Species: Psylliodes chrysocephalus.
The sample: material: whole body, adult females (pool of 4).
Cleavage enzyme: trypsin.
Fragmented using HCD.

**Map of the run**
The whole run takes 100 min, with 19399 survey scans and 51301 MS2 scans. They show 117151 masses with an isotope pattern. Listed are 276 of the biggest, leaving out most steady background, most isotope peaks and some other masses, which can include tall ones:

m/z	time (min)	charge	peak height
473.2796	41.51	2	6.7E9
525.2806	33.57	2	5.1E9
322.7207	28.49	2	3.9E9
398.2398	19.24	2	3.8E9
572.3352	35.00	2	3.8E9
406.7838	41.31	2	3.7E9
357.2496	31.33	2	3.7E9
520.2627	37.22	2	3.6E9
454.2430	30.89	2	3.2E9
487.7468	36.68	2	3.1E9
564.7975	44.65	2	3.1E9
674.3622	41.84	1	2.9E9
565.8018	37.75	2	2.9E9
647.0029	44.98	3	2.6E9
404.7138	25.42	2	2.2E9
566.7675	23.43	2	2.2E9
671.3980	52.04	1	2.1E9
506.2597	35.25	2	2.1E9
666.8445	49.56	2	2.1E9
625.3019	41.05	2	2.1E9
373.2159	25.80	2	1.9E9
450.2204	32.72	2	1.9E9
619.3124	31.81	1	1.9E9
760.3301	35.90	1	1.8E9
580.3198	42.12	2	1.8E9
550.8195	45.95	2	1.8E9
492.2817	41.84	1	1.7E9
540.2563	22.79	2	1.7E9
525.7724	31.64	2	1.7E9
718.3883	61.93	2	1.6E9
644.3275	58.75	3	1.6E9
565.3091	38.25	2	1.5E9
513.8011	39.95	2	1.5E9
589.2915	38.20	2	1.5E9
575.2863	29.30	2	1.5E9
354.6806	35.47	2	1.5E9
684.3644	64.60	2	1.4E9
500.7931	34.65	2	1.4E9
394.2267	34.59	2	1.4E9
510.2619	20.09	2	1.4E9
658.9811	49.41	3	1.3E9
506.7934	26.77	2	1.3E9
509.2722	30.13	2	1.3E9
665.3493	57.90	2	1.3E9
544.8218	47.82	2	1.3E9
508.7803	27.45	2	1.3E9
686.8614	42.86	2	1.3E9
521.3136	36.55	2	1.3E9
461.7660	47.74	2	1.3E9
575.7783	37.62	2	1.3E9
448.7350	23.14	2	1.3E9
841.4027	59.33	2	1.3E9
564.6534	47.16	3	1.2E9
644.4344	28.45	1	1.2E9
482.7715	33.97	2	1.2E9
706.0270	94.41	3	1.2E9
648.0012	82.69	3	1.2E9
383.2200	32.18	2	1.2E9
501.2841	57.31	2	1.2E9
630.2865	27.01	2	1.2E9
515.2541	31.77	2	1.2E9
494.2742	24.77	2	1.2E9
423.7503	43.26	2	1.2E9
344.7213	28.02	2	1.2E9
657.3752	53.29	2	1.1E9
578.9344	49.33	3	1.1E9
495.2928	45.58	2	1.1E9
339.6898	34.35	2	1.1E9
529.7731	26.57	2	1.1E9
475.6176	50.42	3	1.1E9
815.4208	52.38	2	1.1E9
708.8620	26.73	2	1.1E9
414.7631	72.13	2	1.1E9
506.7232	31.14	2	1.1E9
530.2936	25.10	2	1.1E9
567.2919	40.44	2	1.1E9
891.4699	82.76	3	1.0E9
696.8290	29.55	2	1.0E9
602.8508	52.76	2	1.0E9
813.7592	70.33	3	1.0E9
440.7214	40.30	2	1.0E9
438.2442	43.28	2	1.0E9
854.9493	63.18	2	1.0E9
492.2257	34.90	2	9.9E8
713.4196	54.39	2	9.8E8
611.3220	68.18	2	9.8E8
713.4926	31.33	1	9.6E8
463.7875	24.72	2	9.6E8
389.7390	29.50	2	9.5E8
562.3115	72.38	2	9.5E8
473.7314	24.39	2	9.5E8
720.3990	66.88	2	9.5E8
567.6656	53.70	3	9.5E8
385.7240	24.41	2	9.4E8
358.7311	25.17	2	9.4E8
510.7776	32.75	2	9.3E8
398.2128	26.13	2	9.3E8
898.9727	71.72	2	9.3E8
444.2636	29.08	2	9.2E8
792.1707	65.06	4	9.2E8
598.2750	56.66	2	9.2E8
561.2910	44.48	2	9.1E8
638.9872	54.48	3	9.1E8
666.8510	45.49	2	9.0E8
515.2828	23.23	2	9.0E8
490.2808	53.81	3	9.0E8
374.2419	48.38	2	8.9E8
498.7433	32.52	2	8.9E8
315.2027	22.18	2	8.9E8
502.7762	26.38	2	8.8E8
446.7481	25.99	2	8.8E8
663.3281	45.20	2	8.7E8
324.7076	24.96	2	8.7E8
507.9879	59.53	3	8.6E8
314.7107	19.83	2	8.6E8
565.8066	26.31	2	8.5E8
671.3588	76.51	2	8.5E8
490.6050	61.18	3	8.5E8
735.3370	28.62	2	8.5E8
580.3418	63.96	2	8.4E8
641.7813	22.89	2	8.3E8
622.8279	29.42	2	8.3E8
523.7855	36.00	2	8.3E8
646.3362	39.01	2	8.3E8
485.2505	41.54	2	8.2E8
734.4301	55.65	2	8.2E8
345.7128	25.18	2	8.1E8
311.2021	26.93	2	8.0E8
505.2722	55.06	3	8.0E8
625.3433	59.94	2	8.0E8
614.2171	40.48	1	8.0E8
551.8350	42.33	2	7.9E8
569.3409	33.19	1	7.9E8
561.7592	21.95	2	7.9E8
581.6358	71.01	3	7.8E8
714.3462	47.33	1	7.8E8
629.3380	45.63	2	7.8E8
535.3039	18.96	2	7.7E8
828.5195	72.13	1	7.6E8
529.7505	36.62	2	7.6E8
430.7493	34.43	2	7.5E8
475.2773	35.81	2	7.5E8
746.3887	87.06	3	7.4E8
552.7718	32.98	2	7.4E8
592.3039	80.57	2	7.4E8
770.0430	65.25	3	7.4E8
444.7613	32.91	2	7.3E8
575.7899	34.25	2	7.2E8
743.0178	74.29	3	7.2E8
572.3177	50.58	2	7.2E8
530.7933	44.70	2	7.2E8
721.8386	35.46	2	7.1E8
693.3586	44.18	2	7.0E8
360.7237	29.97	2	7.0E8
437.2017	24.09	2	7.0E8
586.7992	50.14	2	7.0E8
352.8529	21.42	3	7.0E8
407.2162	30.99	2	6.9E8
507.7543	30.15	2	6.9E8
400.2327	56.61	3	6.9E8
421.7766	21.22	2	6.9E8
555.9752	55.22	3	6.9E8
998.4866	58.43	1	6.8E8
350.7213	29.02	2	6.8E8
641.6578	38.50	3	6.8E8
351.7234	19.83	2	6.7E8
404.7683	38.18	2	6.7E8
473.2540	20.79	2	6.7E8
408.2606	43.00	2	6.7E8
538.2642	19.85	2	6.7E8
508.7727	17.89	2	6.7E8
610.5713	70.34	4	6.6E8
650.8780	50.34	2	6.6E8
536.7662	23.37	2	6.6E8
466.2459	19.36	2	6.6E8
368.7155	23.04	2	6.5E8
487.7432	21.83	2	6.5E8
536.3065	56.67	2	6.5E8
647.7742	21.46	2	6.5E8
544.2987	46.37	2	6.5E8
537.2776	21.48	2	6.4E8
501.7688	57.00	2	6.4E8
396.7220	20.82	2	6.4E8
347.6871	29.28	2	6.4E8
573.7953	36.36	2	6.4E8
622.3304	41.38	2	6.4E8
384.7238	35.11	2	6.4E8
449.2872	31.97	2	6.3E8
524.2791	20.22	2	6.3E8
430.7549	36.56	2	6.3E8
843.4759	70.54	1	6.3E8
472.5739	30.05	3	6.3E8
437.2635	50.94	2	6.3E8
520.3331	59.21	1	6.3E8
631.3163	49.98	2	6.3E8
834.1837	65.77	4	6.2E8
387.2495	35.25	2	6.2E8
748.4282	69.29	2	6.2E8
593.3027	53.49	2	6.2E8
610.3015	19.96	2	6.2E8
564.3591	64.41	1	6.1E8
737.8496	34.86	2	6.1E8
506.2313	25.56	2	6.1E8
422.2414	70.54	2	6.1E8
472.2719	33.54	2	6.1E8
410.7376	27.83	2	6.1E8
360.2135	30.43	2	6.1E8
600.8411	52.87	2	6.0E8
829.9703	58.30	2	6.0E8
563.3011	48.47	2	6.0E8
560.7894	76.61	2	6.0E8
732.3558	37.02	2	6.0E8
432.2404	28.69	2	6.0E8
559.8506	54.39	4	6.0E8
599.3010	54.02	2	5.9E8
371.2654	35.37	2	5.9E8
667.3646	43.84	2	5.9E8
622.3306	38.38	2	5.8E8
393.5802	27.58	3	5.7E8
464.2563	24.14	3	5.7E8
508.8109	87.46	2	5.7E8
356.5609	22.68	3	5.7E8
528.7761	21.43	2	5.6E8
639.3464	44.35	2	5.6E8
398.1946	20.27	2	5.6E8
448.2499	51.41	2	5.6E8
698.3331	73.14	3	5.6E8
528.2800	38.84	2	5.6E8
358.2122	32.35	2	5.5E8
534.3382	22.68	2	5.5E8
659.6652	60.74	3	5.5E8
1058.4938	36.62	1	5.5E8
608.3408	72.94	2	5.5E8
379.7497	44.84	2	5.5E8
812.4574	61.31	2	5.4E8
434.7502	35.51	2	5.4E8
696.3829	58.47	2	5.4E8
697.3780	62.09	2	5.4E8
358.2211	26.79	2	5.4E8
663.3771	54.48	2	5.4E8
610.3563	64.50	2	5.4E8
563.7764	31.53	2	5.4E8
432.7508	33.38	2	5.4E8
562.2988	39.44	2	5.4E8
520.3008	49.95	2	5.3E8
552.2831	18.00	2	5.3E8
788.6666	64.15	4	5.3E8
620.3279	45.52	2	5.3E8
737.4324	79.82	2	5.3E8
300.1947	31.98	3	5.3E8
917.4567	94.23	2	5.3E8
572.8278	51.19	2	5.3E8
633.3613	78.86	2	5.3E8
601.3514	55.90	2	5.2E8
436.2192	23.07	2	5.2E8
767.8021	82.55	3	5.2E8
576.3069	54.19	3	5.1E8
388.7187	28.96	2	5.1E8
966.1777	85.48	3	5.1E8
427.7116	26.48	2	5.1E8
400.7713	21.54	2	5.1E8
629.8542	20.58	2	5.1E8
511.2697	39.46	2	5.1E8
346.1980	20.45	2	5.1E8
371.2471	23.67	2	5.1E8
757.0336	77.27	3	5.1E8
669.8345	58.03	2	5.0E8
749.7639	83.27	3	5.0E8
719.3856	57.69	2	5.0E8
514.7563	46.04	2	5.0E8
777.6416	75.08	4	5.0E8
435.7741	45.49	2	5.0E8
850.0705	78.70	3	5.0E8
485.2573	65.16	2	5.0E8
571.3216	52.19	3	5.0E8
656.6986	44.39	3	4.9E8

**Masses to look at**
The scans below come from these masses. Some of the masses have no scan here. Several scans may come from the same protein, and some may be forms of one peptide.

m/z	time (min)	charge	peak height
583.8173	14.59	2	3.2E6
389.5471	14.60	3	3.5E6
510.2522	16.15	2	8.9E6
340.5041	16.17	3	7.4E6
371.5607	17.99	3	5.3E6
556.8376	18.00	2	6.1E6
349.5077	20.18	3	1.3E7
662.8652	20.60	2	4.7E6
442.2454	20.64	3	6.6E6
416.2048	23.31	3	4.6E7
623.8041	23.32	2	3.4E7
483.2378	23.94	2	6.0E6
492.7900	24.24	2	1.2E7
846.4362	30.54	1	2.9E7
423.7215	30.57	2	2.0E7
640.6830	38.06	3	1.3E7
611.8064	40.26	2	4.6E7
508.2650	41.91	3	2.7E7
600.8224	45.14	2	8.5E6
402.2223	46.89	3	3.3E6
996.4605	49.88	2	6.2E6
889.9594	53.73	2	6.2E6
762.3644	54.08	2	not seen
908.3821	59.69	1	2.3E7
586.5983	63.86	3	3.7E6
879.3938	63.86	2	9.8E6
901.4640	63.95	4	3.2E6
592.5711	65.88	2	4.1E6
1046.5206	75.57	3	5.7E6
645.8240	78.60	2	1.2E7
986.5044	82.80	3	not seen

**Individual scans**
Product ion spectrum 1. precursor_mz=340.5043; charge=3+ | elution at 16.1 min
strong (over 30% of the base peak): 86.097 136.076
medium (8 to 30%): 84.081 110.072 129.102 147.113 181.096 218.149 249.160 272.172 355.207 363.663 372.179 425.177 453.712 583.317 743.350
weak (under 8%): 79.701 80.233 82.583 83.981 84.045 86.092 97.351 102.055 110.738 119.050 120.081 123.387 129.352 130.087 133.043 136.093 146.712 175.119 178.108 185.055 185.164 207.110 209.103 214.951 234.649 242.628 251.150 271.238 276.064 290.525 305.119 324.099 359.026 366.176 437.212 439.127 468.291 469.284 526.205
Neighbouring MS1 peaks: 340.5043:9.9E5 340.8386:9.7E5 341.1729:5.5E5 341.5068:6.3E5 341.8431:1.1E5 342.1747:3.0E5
Possible identities:
  LYC[+57.0215]DIHAK (prob. 0.99)
Peak labels:
84.08 → imm(K-NH3)
86.10 → imm(L/I)
110.07 → imm(H)
129.10 → y1-H2O
130.09 → y1-NH3
133.04 → imm(C(cam))
136.08 → imm(Y)
147.11 → y1
178.11 → y3 2+
209.10 → internal HA
218.15 → y2
234.65 → y4 2+
249.16 → a2
251.15 → internal IH
276.06 → internal C[+57.0215]D
324.10 → internal YC[+57.0215]
355.21 → y3
363.66 → y6-NH3 2+
366.18 → internal DIH
372.18 → y6 2+
437.21 → internal DIHA
439.13 → internal YC[+57.0215]D
453.71 → y7 2+
468.29 → y4
526.21 → internal C[+57.0215]DIH
583.32 → y5
743.35 → y6

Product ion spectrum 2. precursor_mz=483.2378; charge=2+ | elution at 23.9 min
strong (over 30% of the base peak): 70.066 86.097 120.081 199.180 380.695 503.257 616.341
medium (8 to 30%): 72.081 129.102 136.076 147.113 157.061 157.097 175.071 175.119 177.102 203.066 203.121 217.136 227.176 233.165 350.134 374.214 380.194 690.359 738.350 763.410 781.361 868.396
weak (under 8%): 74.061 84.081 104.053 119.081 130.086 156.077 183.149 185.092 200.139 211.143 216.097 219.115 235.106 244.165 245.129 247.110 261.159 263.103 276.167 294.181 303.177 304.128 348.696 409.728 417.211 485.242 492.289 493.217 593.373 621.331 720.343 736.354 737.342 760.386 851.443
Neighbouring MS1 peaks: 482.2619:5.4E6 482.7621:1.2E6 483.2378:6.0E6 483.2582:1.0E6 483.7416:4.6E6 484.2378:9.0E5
Possible identities:
  SDFLEAQR (prob. 0.99)
Peak labels:
86.10 → imm(L/I)
120.08 → imm(F)
175.07 → a2
175.12 → y1
203.07 → b2
233.17 → internal FL-CO
235.11 → internal DF-CO
261.16 → internal FL
263.10 → internal DF
303.18 → y2
350.13 → b3
374.21 → y3
485.24 → y4-H2O
503.26 → y4
616.34 → y5
763.41 → y6

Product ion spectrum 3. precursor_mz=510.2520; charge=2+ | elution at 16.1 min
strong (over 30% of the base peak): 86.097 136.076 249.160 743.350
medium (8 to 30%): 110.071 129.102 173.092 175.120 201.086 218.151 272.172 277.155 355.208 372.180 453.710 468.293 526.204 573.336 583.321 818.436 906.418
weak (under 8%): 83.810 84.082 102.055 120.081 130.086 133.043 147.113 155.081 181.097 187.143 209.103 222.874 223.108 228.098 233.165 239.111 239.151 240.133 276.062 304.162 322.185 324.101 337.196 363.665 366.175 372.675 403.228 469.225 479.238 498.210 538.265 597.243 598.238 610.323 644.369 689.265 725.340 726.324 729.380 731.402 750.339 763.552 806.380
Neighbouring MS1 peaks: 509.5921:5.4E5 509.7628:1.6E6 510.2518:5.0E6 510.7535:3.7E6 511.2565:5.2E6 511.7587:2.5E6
The same neutral mass as scan 1, at another charge and at about the same time. Recurring here: that scan's y1, y2, y3, y4, y5, y6, y6 2+ and y7 2+.
Possible identities:
  LYC[+57.0215]DIHAK (prob. 0.99)
Peak labels:
84.08 → imm(K-NH3)
86.10 → imm(L/I)
110.07 → imm(H)
129.10 → y1-H2O
130.09 → y1-NH3
133.04 → imm(C(cam))
136.08 → imm(Y)
147.11 → y1
209.10 → internal HA
218.15 → y2
249.16 → a2
277.16 → b2
322.19 → internal IHA
324.10 → internal YC[+57.0215]
337.20 → y3-H2O
355.21 → y3
363.67 → y6-NH3 2+
366.18 → internal DIH
372.18 → y6 2+
453.71 → y7 2+
468.29 → y4
526.20 → internal C[+57.0215]DIH
583.32 → y5
725.34 → y6-H2O
726.32 → y6-NH3
743.35 → y6
906.42 → y7

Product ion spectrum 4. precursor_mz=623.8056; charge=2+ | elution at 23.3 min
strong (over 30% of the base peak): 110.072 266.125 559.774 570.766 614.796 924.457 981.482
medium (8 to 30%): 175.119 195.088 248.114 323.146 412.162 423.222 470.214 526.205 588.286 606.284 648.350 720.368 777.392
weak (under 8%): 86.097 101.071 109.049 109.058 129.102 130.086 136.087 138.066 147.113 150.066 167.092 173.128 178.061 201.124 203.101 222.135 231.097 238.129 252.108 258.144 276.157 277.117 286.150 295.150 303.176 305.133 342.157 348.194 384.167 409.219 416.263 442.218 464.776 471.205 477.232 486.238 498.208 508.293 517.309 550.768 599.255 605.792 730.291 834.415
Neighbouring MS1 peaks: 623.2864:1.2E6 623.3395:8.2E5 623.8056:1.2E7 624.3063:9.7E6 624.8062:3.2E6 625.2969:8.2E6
Possible identities:
  AGHGFEMTIQR (prob. 0.99)
Peak labels:
86.10 → imm(L/I)
101.07 → a2
110.07 → imm(H)
167.09 → internal GH-CO
175.12 → y1
195.09 → internal GH
238.13 → a3
248.11 → b3-H2O
252.11 → internal GHG
266.13 → b3
277.12 → internal FE
286.15 → y2-NH3
295.15 → a4
303.18 → y2
305.13 → b4-H2O
323.15 → b4
342.16 → internal HGF
416.26 → y3
442.22 → a5
470.21 → b5
517.31 → y4
550.77 → y9-H2O 2+
559.77 → y9 2+
588.29 → y10 2+
599.26 → b6
614.80 → precursor-H2O 2+
648.35 → y5
730.29 → b7
777.39 → y6
924.46 → y7
981.48 → y8

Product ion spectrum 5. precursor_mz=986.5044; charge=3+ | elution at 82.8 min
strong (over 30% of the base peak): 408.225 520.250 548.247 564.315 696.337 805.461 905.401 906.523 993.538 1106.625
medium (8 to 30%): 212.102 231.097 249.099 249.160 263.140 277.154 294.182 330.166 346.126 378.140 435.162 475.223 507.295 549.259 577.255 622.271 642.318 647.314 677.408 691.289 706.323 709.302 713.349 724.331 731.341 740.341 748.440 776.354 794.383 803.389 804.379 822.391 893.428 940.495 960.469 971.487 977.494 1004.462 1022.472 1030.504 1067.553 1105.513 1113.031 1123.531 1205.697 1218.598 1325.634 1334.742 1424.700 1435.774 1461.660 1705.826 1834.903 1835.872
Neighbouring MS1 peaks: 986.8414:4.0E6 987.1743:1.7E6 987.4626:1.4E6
Possible identities:
  LYSEESIAETLSAQTEVLSTGALGVNFK (prob. 0.99)
Peak labels:
231.10 → internal ET
249.16 → a2
277.15 → b2
294.18 → y2
330.17 → internal ESI
346.13 → internal SEE
408.23 → y3
475.22 → b4-H2O
507.30 → y4
564.32 → y5
622.27 → b5
677.41 → y6
691.29 → b6-H2O
709.30 → b6
748.44 → y7
804.38 → b7-H2O
805.46 → y8
822.39 → b7
893.43 → b8
993.54 → y10
1004.46 → b9-H2O
1022.47 → b9
1105.51 → b10-H2O
1106.63 → y11
1123.53 → b10
1205.70 → y12
1218.60 → b11-H2O
1334.74 → y13
1435.77 → y14

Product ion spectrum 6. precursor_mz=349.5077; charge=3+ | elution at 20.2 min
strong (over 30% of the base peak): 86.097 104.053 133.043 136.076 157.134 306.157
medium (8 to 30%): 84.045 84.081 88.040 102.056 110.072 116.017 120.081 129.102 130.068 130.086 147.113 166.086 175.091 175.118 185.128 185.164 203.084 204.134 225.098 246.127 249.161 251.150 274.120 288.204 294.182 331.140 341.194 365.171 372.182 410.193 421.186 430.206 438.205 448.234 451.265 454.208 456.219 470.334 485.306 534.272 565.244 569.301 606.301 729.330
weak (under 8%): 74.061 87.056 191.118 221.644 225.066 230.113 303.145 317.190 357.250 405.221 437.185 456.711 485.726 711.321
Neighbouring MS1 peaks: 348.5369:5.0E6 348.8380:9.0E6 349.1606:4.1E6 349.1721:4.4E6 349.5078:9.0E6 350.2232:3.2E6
Possible identities:
  NLHVEC[+57.0215]FK (prob. 0.95)
Peak labels:
74.06 → y1 2+
84.05 → imm(E-H2O)
84.08 → imm(K-NH3)
86.10 → imm(L/I)
87.06 → a1
102.06 → imm(E)
110.07 → imm(H)
120.08 → imm(F)
129.10 → y1-H2O
130.09 → y1-NH3
133.04 → imm(C(cam))
147.11 → y1
294.18 → y2
410.19 → y6 2+
437.19 → y3-NH3
454.21 → y3
565.24 → y4-H2O

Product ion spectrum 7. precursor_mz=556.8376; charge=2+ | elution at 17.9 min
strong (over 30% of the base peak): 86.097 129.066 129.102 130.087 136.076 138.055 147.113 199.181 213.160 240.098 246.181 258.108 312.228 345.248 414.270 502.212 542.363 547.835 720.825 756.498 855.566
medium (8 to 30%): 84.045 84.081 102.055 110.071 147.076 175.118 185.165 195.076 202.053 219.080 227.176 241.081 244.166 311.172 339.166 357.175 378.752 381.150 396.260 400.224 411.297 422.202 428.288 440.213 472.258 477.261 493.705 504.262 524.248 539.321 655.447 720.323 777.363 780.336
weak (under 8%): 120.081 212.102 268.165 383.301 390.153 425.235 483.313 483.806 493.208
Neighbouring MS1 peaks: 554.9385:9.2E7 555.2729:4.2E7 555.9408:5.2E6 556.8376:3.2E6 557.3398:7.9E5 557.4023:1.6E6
Possible identities:
  EQVTLKPAVK (prob. 0.99)
Peak labels:
84.05 → imm(E-H2O)
84.08 → imm(K-NH3)
86.10 → imm(L/I)
102.06 → a1
129.10 → y1-H2O
130.09 → y1-NH3
147.11 → y1
240.10 → b2-H2O
241.08 → b2-NH3
246.18 → y2
258.11 → b2
268.17 → internal PAV
339.17 → b3-H2O
357.18 → b3
378.75 → y7 2+
396.26 → y4-H2O
414.27 → y4
428.29 → y8 2+
440.21 → b4-H2O
483.31 → y9-H2O 2+
483.81 → y9-NH3 2+
542.36 → y5
547.84 → precursor-H2O 2+
655.45 → y6
756.50 → y7
855.57 → y8

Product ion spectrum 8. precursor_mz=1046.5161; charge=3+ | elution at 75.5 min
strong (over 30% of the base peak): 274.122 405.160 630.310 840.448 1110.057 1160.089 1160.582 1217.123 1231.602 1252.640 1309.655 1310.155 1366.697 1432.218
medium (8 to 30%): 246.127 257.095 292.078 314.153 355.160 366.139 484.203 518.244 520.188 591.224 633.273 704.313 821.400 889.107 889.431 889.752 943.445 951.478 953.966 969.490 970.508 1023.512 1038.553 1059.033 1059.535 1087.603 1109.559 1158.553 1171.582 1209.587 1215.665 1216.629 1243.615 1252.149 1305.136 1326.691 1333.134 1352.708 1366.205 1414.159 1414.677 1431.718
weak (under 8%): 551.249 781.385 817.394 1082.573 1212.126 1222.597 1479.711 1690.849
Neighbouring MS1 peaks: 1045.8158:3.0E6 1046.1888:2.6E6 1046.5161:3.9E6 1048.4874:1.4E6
Possible identities:
  LC[+57.0215]MLDALTTASERPYSPFIEPLPQEEK with an M+2 precursor (prob. 0.99)
Peak labels:
246.13 → a2
274.12 → b2
292.08 → internal C[+57.0215]M
355.16 → internal PQE
405.16 → b3
484.20 → internal PQEE
518.24 → b4
520.19 → internal C[+57.0215]MLD
630.31 → y5
633.27 → b5
704.31 → b6
817.39 → b7
840.45 → y7
951.48 → y8-H2O
953.97 → b17 2+
969.49 → y8
1023.51 → y17 2+
1059.03 → y18 2+
1059.54 → y18 2+ iso1
1082.57 → y9
1109.56 → y19 2+
1110.06 → y19 2+ iso1
1160.09 → y20 2+
1160.58 → y20 2+ iso1
1216.63 → y21 2+
1217.12 → y21 2+ iso1
1243.62 → y22-NH3 2+
1252.15 → y22 2+
1252.64 → y22 2+ iso1
1309.66 → y23 2+
1310.16 → y23 2+ iso1
1326.69 → y11
1366.21 → y24 2+
1366.70 → y24 2+ iso1
1431.72 → y25 2+
1432.22 → y25 2+ iso1

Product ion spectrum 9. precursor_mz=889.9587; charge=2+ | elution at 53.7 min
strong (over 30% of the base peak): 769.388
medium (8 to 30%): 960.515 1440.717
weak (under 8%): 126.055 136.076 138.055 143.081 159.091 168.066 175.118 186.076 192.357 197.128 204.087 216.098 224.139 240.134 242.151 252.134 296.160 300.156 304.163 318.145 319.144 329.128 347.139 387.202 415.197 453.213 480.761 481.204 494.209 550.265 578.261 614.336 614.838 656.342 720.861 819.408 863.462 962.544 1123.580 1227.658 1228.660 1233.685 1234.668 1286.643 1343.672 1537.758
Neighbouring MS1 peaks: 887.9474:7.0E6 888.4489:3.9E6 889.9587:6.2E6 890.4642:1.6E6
Possible identities:
  AAVPPGYYPPSVLYER (prob. 0.99)
Peak labels:
136.08 → imm(Y)
143.08 → b2
175.12 → y1
197.13 → internal VP
224.14 → b3-H2O
242.15 → b3
252.13 → internal PPG
304.16 → y2
318.15 → internal PGY
415.20 → internal PPGY
480.76 → y8 2+
578.26 → internal PPGYY
656.34 → b7
720.86 → y12 2+
769.39 → y13 2+
819.41 → b8
863.46 → y7
960.52 → y8
1123.58 → y9
1286.64 → y10
1343.67 → y11
1440.72 → y12
1537.76 → y13

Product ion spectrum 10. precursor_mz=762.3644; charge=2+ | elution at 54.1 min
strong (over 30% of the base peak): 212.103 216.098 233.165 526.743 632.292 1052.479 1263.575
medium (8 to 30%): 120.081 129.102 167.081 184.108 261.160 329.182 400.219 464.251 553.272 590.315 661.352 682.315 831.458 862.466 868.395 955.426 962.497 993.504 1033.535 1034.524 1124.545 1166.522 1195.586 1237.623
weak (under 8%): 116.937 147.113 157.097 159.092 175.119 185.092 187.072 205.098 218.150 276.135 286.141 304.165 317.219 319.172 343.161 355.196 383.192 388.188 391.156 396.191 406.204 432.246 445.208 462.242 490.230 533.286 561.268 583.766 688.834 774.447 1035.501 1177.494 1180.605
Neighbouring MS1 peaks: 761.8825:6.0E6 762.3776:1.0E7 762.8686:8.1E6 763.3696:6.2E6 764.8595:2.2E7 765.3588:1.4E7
Possible identities:
  FLPNPSWEFSSGR (prob. 0.99)
Peak labels:
120.08 → imm(F)
157.10 → internal PS-CO
159.09 → imm(W)
167.08 → internal PS-H2O
175.12 → y1
184.11 → internal PN-CO
185.09 → internal PS
212.10 → internal PN
233.17 → a2
261.16 → b2
319.17 → y3
396.19 → internal PNPS
406.20 → y4
526.74 → y9 2+
553.27 → y5
583.77 → y10 2+
632.29 → y11 2+
682.32 → y6
688.83 → y12 2+
868.40 → y7
955.43 → y8
1052.48 → y9
1166.52 → y10
1263.58 → y11

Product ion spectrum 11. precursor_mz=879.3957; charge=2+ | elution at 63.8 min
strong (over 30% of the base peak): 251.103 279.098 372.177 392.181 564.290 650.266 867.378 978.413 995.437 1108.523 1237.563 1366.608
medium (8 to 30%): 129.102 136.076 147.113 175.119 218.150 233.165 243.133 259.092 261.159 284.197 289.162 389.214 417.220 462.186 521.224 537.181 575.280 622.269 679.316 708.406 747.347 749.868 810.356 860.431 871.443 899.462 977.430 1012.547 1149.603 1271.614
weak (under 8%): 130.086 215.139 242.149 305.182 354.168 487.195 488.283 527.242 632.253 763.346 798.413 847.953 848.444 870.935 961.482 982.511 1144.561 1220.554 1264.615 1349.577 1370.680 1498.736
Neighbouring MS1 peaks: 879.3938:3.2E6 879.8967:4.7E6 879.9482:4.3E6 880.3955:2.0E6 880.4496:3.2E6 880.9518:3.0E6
Possible identities:
  DYIEEIQGMDFQNR (prob. 0.99)
Peak labels:
136.08 → imm(Y)
175.12 → y1
215.14 → internal IE-CO
242.15 → internal IQ
243.13 → internal IE
251.10 → a2
259.09 → internal EE
279.10 → b2
289.16 → y2
354.17 → internal IEE-H2O
372.18 → internal IEE
392.18 → b3
417.22 → y3
521.22 → b4
564.29 → y4
622.27 → a5
632.25 → b5-H2O
650.27 → b5
679.32 → y5
763.35 → b6
810.36 → y6
867.38 → y7
977.43 → y8-H2O
978.41 → y8-NH3
995.44 → y8
1108.52 → y9
1237.56 → y10
1349.58 → y11-NH3
1366.61 → y11

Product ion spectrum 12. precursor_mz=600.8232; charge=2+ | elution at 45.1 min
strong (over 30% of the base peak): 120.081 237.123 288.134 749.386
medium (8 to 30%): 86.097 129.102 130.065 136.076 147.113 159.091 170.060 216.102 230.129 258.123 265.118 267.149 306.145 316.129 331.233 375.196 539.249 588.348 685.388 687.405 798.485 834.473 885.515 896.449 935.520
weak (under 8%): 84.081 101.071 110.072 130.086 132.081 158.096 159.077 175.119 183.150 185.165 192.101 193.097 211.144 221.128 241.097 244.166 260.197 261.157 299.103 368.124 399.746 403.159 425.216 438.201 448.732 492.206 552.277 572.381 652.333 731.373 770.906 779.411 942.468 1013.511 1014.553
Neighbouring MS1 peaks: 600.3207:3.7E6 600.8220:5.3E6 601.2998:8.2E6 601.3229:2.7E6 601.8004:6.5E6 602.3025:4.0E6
Possible identities:
  WESPLTQAIR (prob. 0.99)
Peak labels:
86.10 → imm(L/I)
101.07 → imm(Q)
159.09 → imm(W)
175.12 → y1
288.13 → a2
316.13 → b2
399.75 → y7 2+
403.16 → b3
588.35 → y5
798.49 → y7
885.52 → y8
1014.55 → y9
Probably mixed in: GTFFPLTGM[+15.9949]SK (2+), giving y1 147.11, b2 159.08, b3 306.15, y4 438.20, y5 539.25, y6 652.33, y7 749.39, y8 896.45

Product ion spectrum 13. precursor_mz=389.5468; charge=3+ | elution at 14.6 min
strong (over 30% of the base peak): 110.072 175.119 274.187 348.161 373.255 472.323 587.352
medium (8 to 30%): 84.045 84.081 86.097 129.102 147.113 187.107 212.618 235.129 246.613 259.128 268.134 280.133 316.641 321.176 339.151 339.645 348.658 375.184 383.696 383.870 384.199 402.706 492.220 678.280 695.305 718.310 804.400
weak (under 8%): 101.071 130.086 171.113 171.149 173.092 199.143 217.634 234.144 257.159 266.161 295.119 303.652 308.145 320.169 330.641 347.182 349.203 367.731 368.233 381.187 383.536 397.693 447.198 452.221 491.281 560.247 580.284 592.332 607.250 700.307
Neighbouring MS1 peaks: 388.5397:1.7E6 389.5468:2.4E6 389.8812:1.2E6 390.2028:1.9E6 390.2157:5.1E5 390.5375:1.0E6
Possible identities:
  HKDAQDVVVR (prob. 0.99)
Peak labels:
84.05 → imm(Q-NH3)
84.08 → imm(K-NH3)
101.07 → imm(Q)
110.07 → imm(H)
171.15 → internal VV-CO
175.12 → y1
199.14 → internal VV
257.16 → y2-NH3
266.16 → b2
274.19 → y2
339.15 → b6-H2O 2+
339.65 → b6-NH3 2+
348.16 → b6 2+
349.20 → y6-H2O 2+
373.26 → y3
381.19 → b3
383.87 → precursor-NH3 3+
397.69 → b7 2+
452.22 → b4
472.32 → y4
580.28 → b5
587.35 → y5
678.28 → b6-NH3
695.31 → b6

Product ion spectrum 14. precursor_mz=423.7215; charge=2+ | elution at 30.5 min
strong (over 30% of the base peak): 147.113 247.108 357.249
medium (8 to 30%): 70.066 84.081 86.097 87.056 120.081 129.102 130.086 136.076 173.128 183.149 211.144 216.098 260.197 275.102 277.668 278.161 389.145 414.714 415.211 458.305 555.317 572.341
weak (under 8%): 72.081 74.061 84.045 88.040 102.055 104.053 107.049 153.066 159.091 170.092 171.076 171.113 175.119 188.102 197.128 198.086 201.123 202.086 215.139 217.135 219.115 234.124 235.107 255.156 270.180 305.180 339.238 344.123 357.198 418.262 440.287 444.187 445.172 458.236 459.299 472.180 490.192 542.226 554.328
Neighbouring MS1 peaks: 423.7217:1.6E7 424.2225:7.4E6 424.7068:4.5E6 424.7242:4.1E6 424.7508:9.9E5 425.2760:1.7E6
Possible identities:
  [-17.0265]-QYNTPLK (prob. 0.99)
Peak labels:
70.07 → imm(P)
74.06 → imm(T)
84.05 → a1
84.08 → imm(K-NH3)
86.10 → imm(L/I)
87.06 → imm(N)
129.10 → y1-H2O
130.09 → y1-NH3
136.08 → imm(Y)
147.11 → y1
183.15 → internal PL-CO
188.10 → internal NT-CO
198.09 → internal NT-H2O
211.14 → internal PL
216.10 → internal NT
247.11 → a2
260.20 → y2
275.10 → b2
277.67 → y5-H2O 2+
278.16 → y5-NH3 2+
339.24 → y3-H2O
357.25 → y3
389.15 → b3
414.71 → precursor-H2O 2+
415.21 → precursor-NH3 2+
440.29 → y4-H2O
472.18 → b4-H2O
490.19 → b4
554.33 → y5-H2O
555.32 → y5-NH3
572.34 → y5

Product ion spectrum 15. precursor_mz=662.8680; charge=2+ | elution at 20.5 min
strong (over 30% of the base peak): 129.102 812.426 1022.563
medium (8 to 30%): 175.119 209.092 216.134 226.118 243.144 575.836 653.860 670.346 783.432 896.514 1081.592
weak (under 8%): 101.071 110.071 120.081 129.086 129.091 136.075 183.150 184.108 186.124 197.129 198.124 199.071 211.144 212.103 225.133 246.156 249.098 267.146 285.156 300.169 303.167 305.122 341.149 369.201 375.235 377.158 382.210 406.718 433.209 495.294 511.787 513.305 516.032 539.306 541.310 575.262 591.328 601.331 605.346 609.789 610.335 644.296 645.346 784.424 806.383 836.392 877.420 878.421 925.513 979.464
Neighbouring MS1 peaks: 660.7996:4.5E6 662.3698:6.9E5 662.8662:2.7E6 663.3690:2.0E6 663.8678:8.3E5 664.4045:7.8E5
Possible identities:
  SSKPLPNPESIR (prob. 0.99)
Peak labels:
175.12 → y1
285.16 → b3-H2O
303.17 → b3
341.15 → internal NPE
375.24 → y3
382.21 → b4-H2O
406.72 → y7 2+
495.29 → b5-H2O
511.79 → y9 2+
513.31 → b5
575.84 → y10 2+
601.33 → y5
653.86 → precursor-H2O 2+
812.43 → y7
925.51 → y8
1022.56 → y9

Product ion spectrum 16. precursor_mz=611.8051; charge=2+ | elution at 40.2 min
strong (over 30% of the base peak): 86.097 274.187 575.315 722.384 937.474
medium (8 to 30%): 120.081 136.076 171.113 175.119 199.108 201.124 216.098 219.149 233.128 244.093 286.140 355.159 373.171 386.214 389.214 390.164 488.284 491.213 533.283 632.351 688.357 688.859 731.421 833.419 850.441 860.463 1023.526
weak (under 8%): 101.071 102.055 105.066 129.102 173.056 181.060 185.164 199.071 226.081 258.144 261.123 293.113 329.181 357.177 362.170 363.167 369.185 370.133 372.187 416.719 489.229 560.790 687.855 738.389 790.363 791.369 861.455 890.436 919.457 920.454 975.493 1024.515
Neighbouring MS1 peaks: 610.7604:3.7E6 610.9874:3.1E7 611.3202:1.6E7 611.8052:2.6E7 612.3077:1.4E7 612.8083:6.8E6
Possible identities:
  GDISQFSVDVR (prob. 0.99)
Peak labels:
86.10 → imm(L/I)
101.07 → imm(Q)
120.08 → imm(F)
173.06 → b2
175.12 → y1
201.12 → internal IS
216.10 → internal SQ
258.14 → a3
274.19 → y2
286.14 → b3
329.18 → internal ISQ
355.16 → b4-H2O
363.17 → internal SQF
372.19 → y3-NH3
373.17 → b4
389.21 → y3
416.72 → y7-H2O 2+
488.28 → y4
575.32 → y5
722.38 → y6
833.42 → y7-NH3
850.44 → y7
919.46 → y8-H2O
920.45 → y8-NH3
937.47 → y8

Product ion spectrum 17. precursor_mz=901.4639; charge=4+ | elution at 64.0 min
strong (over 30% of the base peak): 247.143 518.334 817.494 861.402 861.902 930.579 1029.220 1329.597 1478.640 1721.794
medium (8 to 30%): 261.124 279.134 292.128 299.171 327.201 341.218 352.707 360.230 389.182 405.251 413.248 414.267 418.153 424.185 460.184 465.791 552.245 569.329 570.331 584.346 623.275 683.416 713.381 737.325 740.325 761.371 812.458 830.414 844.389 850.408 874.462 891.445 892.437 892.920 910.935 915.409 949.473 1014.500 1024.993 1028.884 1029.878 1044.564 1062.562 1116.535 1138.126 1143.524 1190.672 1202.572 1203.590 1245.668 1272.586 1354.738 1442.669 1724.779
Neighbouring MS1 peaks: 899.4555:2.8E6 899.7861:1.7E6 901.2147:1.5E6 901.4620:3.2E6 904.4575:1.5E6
Possible identities:
  IGNKPPPILPYYQAN[+0.9840]LVPQYMSATHSNVFDPK with an M+2 precursor (prob. 0.80)
  IGNKPPPILPYYQANLVPQYMSATHSNVFDPK with an M+3 precursor (prob. 0.10)
Peak labels under the best match:
247.14 → b5-NH3 2+
352.71 → b7 2+
389.18 → internal PQY
405.25 → internal PPPI
413.25 → b4
424.19 → internal PYY
465.79 → b9 2+
518.33 → internal PPPIL
552.25 → internal PYYQ
584.35 → internal PILPY
740.33 → y13-NH3 2+
817.49 → b8
861.40 → y15 2+
861.90 → y15 2+ iso1
910.94 → y16 2+
930.58 → b9
1024.99 → y18 2+
1044.56 → b19-NH3 2+
1202.57 → y11
1721.79 → y15

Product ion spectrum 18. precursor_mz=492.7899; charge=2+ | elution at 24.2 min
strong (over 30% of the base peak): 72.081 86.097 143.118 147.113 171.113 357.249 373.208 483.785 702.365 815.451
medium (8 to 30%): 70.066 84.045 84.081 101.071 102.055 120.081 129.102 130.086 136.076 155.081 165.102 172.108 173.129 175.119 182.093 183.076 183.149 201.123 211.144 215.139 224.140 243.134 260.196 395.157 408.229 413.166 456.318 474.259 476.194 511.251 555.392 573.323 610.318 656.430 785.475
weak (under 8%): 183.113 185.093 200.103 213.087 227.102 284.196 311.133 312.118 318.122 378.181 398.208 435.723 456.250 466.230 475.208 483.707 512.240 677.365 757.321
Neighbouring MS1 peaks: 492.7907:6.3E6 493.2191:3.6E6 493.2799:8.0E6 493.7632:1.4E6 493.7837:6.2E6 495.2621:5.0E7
Possible identities:
  QAETVVPIK (prob. 0.99)
Peak labels:
70.07 → imm(P)
72.08 → imm(V)
84.05 → imm(E-H2O)
84.08 → imm(K-NH3)
86.10 → imm(L/I)
101.07 → a1
102.06 → imm(E)
129.10 → y1-H2O
130.09 → y1-NH3
147.11 → y1
172.11 → a2
173.13 → internal TV-CO
182.09 → b2-H2O
183.08 → b2-NH3
183.11 → internal TV-H2O
183.15 → internal PI-CO
200.10 → b2
201.12 → internal TV
211.14 → internal PI
260.20 → y2
311.13 → b3-H2O
312.12 → b3-NH3
357.25 → y3
413.17 → b4-NH3
456.32 → y4
483.79 → precursor-H2O 2+
511.25 → b5-H2O
512.24 → b5-NH3
610.32 → b6-H2O
656.43 → y6
785.48 → y7
Probably mixed in: AVLEVTPEK (2+), giving b2 171.11, b3 284.20, y3 373.21, y4 474.26, y5 573.32, y6 702.37, y7 815.45

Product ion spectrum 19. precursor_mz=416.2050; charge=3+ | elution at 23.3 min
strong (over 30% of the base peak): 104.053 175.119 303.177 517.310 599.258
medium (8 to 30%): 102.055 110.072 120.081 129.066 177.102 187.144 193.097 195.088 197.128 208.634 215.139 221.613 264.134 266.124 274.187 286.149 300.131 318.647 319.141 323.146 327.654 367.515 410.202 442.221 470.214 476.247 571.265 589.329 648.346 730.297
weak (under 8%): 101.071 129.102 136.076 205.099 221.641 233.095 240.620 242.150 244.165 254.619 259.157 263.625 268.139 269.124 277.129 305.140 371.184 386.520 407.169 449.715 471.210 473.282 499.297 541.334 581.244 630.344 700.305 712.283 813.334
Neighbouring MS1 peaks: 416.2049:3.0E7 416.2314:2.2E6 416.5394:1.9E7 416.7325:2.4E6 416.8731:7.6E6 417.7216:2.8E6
Same neutral mass as scan 4, at another charge and at about the same time. Recurring here: that scan's b4, b5, b6, b7, y1, y2, y4 and y5.
Possible identities:
  AGHGFEMTIQR (prob. 0.99)
Peak labels:
101.07 → a2
102.06 → imm(E)
104.05 → imm(M)
110.07 → imm(H)
120.08 → imm(F)
129.07 → b2
175.12 → y1
177.10 → internal GF-CO
187.14 → internal TI-CO
195.09 → internal GH
197.13 → internal TI-H2O
205.10 → internal GF
208.63 → y3 2+
215.14 → internal TI
233.10 → internal MT
242.15 → internal IQ
259.16 → y4 2+
266.12 → b3
286.15 → y2-NH3
300.13 → b6 2+
303.18 → y2
323.15 → b4
407.17 → b8-H2O 2+
410.20 → precursor-H2O 3+
442.22 → a5
470.21 → b5
499.30 → y4-H2O
517.31 → y4
571.27 → a6
581.24 → b6-H2O
599.26 → b6
630.34 → y5-H2O
648.35 → y5
712.28 → b7-H2O
730.30 → b7
813.33 → b8-H2O

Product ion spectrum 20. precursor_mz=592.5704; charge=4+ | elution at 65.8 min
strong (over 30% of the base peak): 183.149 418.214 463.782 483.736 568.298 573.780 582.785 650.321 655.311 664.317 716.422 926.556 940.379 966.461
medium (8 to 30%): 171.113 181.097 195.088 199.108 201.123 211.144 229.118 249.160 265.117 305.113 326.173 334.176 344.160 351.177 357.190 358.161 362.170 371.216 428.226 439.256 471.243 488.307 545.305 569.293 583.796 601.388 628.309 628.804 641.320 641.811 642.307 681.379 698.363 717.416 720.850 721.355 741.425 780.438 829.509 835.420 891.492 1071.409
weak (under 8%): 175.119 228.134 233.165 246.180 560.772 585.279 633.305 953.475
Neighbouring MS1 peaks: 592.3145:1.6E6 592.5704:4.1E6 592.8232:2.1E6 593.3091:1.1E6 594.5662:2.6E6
Possible identities:
  HGGVYLAHMPTYIPIDIQ[+0.9840]IVK with an M+1 precursor (prob. 0.75)
Peak labels:
171.11 → internal PT-CO
181.10 → internal PT-H2O
183.15 → internal IP-CO
195.09 → b2
199.11 → internal PT
201.12 → internal ID-CO
211.14 → internal IP
229.12 → internal ID
246.18 → y2
265.12 → internal TY
326.17 → internal PID
344.16 → internal PTY-H2O
351.18 → b4
358.16 → internal DIQ[+0.9840]
362.17 → internal PTY
418.21 → b8 2+
439.26 → internal IPID
463.78 → y8 2+
471.24 → internal IDIQ[+0.9840]
483.74 → b9 2+
488.31 → y4
568.30 → internal PIDIQ[+0.9840]
573.78 → b11-H2O 2+
582.79 → b11 2+
601.39 → y5
655.31 → b12-H2O 2+
664.32 → b12 2+
681.38 → internal PIDIQ[+0.9840]I
698.36 → b7
716.42 → y6
829.51 → y7
835.42 → b8
926.56 → y8
966.46 → b9

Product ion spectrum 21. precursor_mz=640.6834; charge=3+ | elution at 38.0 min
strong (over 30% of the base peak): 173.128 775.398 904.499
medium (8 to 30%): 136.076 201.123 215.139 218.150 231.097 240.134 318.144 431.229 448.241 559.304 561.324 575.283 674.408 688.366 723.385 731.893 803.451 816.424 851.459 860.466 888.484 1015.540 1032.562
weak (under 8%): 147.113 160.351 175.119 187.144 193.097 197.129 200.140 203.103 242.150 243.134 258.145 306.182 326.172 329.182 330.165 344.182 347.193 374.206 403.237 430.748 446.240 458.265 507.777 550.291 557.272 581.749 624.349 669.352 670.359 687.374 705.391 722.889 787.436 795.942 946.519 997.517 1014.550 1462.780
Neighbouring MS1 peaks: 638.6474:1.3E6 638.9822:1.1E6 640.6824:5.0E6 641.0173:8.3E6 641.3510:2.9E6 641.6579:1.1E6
Possible identities:
  SIEKPGYIQTEIITEAK (prob. 0.99)
Peak labels:
136.08 → imm(Y)
147.11 → y1
173.13 → a2
187.14 → internal IT-CO
197.13 → internal IT-H2O
200.14 → y2-H2O
201.12 → b2
203.10 → internal TE-CO
215.14 → internal IT
218.15 → y2
231.10 → internal TE
240.13 → internal EK-H2O
242.15 → internal IQ
243.13 → internal IE
258.15 → internal EK
318.14 → internal PGY
326.17 → internal TEI-H2O
329.18 → y3-H2O
330.17 → b3
344.18 → internal TEI
347.19 → y3
431.23 → internal PGYI
446.24 → internal KPGY
448.24 → y4
458.27 → b4
507.78 → y9-H2O 2+
550.29 → b10-H2O 2+
559.30 → b10 2+
561.32 → y5
674.41 → y6
722.89 → y13-H2O 2+
723.39 → y13-NH3 2+
731.89 → y13 2+
775.40 → b7
795.94 → y14 2+
803.45 → y7
851.46 → y15-H2O 2+
860.47 → y15 2+
888.48 → b8
904.50 → y8
1014.55 → y9-H2O
1015.54 → y9-NH3
1032.56 → y9
1462.78 → y13

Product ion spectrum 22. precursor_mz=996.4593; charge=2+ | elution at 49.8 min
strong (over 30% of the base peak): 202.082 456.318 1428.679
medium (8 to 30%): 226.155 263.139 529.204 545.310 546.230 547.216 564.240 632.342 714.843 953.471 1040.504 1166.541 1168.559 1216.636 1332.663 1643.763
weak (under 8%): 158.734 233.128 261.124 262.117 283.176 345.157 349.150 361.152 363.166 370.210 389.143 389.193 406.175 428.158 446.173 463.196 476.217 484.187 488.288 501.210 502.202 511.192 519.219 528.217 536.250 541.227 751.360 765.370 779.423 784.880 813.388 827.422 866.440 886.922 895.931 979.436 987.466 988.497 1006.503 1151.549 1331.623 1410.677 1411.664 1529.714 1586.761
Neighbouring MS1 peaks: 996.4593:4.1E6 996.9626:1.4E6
Possible identities:
  SNFGGTPYQSSSFSGPKPF (prob. 0.99)
Peak labels:
202.08 → b2
226.16 → internal PK
233.13 → internal PY-CO
261.12 → internal PY
262.12 → internal NF
263.14 → y2
283.18 → internal GPK
349.15 → b3
363.17 → internal FGGT
370.21 → internal SGPK
389.14 → b4-NH3
406.18 → b4
446.17 → b5-NH3
463.20 → b5
476.22 → internal PYQS
488.29 → y4
536.25 → a6
545.31 → y5
546.23 → b6-H2O
547.22 → b6-NH3
564.24 → b6
632.34 → y6
714.84 → y13 2+
765.37 → y14 2+
784.88 → y15-H2O 2+
813.39 → y16-H2O 2+
866.44 → y8
886.92 → y17-H2O 2+
895.93 → y17 2+
953.47 → y9
987.47 → precursor-H2O 2+
1040.50 → y10
1151.55 → y11-NH3
1168.56 → y11
1331.62 → y12
1410.68 → y13-H2O
1411.66 → y13-NH3
1428.68 → y13
1529.71 → y14
1586.76 → y15
1643.76 → y16

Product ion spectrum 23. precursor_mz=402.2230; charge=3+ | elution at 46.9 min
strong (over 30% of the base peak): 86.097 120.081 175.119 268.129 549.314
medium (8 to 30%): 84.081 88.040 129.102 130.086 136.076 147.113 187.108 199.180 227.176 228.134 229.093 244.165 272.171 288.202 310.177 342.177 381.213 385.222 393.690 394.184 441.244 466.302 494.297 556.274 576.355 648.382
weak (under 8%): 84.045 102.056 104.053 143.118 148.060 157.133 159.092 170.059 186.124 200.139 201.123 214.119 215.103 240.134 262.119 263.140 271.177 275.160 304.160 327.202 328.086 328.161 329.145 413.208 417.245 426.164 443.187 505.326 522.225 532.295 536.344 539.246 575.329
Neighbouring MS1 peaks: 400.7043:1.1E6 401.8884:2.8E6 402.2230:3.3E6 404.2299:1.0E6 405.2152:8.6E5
Possible identities:
  INNVDVFNLR with an M+1 precursor (prob. 0.99)
Peak labels:
86.10 → imm(L/I)
88.04 → imm(D)
120.08 → imm(F)
175.12 → y1
186.12 → internal NV-CO
187.11 → internal VD-CO
200.14 → a2
214.12 → internal NV
215.10 → internal VD
228.13 → b2
229.09 → internal NN
262.12 → internal FN
271.18 → y2-NH3
275.16 → y4 2+
288.20 → y2
328.16 → internal NNV
329.15 → internal NVD
342.18 → b3
385.22 → y3-NH3
441.24 → b4
443.19 → internal NNVD
539.25 → b5-NH3
549.31 → y4
556.27 → b5
648.38 → y5

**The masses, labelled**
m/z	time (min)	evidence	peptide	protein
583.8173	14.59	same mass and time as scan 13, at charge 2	HKDAQDVVVR	PDZ and LIM domain protein Zasp (A0A9P0CZ39)
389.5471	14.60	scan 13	HKDAQDVVVR	PDZ and LIM domain protein Zasp (A0A9P0CZ39)
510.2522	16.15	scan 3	LYC[+57.0215]DIHAK	PDZ and LIM domain protein Zasp (A0A9P0CZ39)
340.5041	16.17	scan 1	LYC[+57.0215]DIHAK	PDZ and LIM domain protein Zasp (A0A9P0CZ39)
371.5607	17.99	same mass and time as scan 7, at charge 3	EQVTLKPAVK	PDZ and LIM domain protein Zasp (A0A9P0CZ39)
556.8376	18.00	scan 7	EQVTLKPAVK	PDZ and LIM domain protein Zasp (A0A9P0CZ39)
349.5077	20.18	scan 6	NLHVEC[+57.0215]FK	PDZ and LIM domain protein Zasp (A0A9P0CZ39)
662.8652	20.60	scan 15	SSKPLPNPESIR	PDZ and LIM domain protein Zasp (A0A9P0CZ39)
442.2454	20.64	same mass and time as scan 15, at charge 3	SSKPLPNPESIR	PDZ and LIM domain protein Zasp (A0A9P0CZ39)
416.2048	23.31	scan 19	AGHGFEMTIQR	PDZ and LIM domain protein Zasp (A0A9P0CZ39)
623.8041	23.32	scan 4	AGHGFEMTIQR	PDZ and LIM domain protein Zasp (A0A9P0CZ39)
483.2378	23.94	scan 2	SDFLEAQR	PDZ and LIM domain protein Zasp (A0A9P0CZ39)
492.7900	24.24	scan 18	QAETVVPIK	PDZ and LIM domain protein Zasp (A0A9P0CZ39)
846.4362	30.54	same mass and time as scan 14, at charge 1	[-17.0265]-QYNTPLK	PDZ and LIM domain protein Zasp (A0A9P0CZ39)
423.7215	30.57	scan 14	[-17.0265]-QYNTPLK	PDZ and LIM domain protein Zasp (A0A9P0CZ39)
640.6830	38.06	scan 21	SIEKPGYIQTEIITEAK	PDZ and LIM domain protein Zasp (A0A9P0CZ39)
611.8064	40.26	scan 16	GDISQFSVDVR	PDZ and LIM domain protein Zasp (A0A9P0CZ39)
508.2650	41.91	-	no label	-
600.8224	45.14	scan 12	WESPLTQAIR	PDZ and LIM domain protein Zasp (A0A9P0CZ39)
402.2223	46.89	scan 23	INNVDVFNLR with an M+1 precursor	PDZ and LIM domain protein Zasp (A0A9P0CZ39)
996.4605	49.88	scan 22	SNFGGTPYQSSSFSGPKPF	PDZ and LIM domain protein Zasp (A0A9P0CZ39)
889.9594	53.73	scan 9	AAVPPGYYPPSVLYER	PDZ and LIM domain protein Zasp (A0A9P0CZ39)
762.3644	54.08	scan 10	FLPNPSWEFSSGR	PDZ and LIM domain protein Zasp (A0A9P0CZ39)
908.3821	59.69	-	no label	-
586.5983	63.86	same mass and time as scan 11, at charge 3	DYIEEIQGMDFQNR	PDZ and LIM domain protein Zasp (A0A9P0CZ39)
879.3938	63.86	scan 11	DYIEEIQGMDFQNR	PDZ and LIM domain protein Zasp (A0A9P0CZ39)
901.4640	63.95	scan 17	IGNKPPPILPYYQAN[+0.9840]LVPQYMSATHSNVFDPK with an M+2 precursor (uncertain)	PDZ and LIM domain protein Zasp (A0A9P0CZ39)
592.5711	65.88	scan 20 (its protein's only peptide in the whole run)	HGGVYLAHMPTYIPIDIQ[+0.9840]IVK with an M+1 precursor (uncertain)	Cytochrome P450 (A0A9P0CKY4), if the peptide is right (rests on one peptide)
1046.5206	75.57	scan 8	LC[+57.0215]MLDALTTASERPYSPFIEPLPQEEK with an M+2 precursor	PDZ and LIM domain protein Zasp (A0A9P0CZ39)
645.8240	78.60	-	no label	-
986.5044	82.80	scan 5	LYSEESIAETLSAQTEVLSTGALGVNFK	PDZ and LIM domain protein Zasp (A0A9P0CZ39)

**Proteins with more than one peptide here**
- Scans 1, 2, 3, 4, 5, 6, 7, 8, 9, 10, 11, 12, 13, 14, 15, 16, 17, 18, 19, 21, 22 and 23: 20 peptides of PDZ and LIM domain protein Zasp (PSYICH_LOCUS8488, A0A9P0CZ39). These scans cover residues 21-51, 124-158, 259-266, 286-293, 340-358, 465-477, 576-585, 678-704, 732-747, 808-818, 835-851, 871-889, 994-1025, 1065-1076, 1096-1109 and 1142-1149 of its 1545 residues.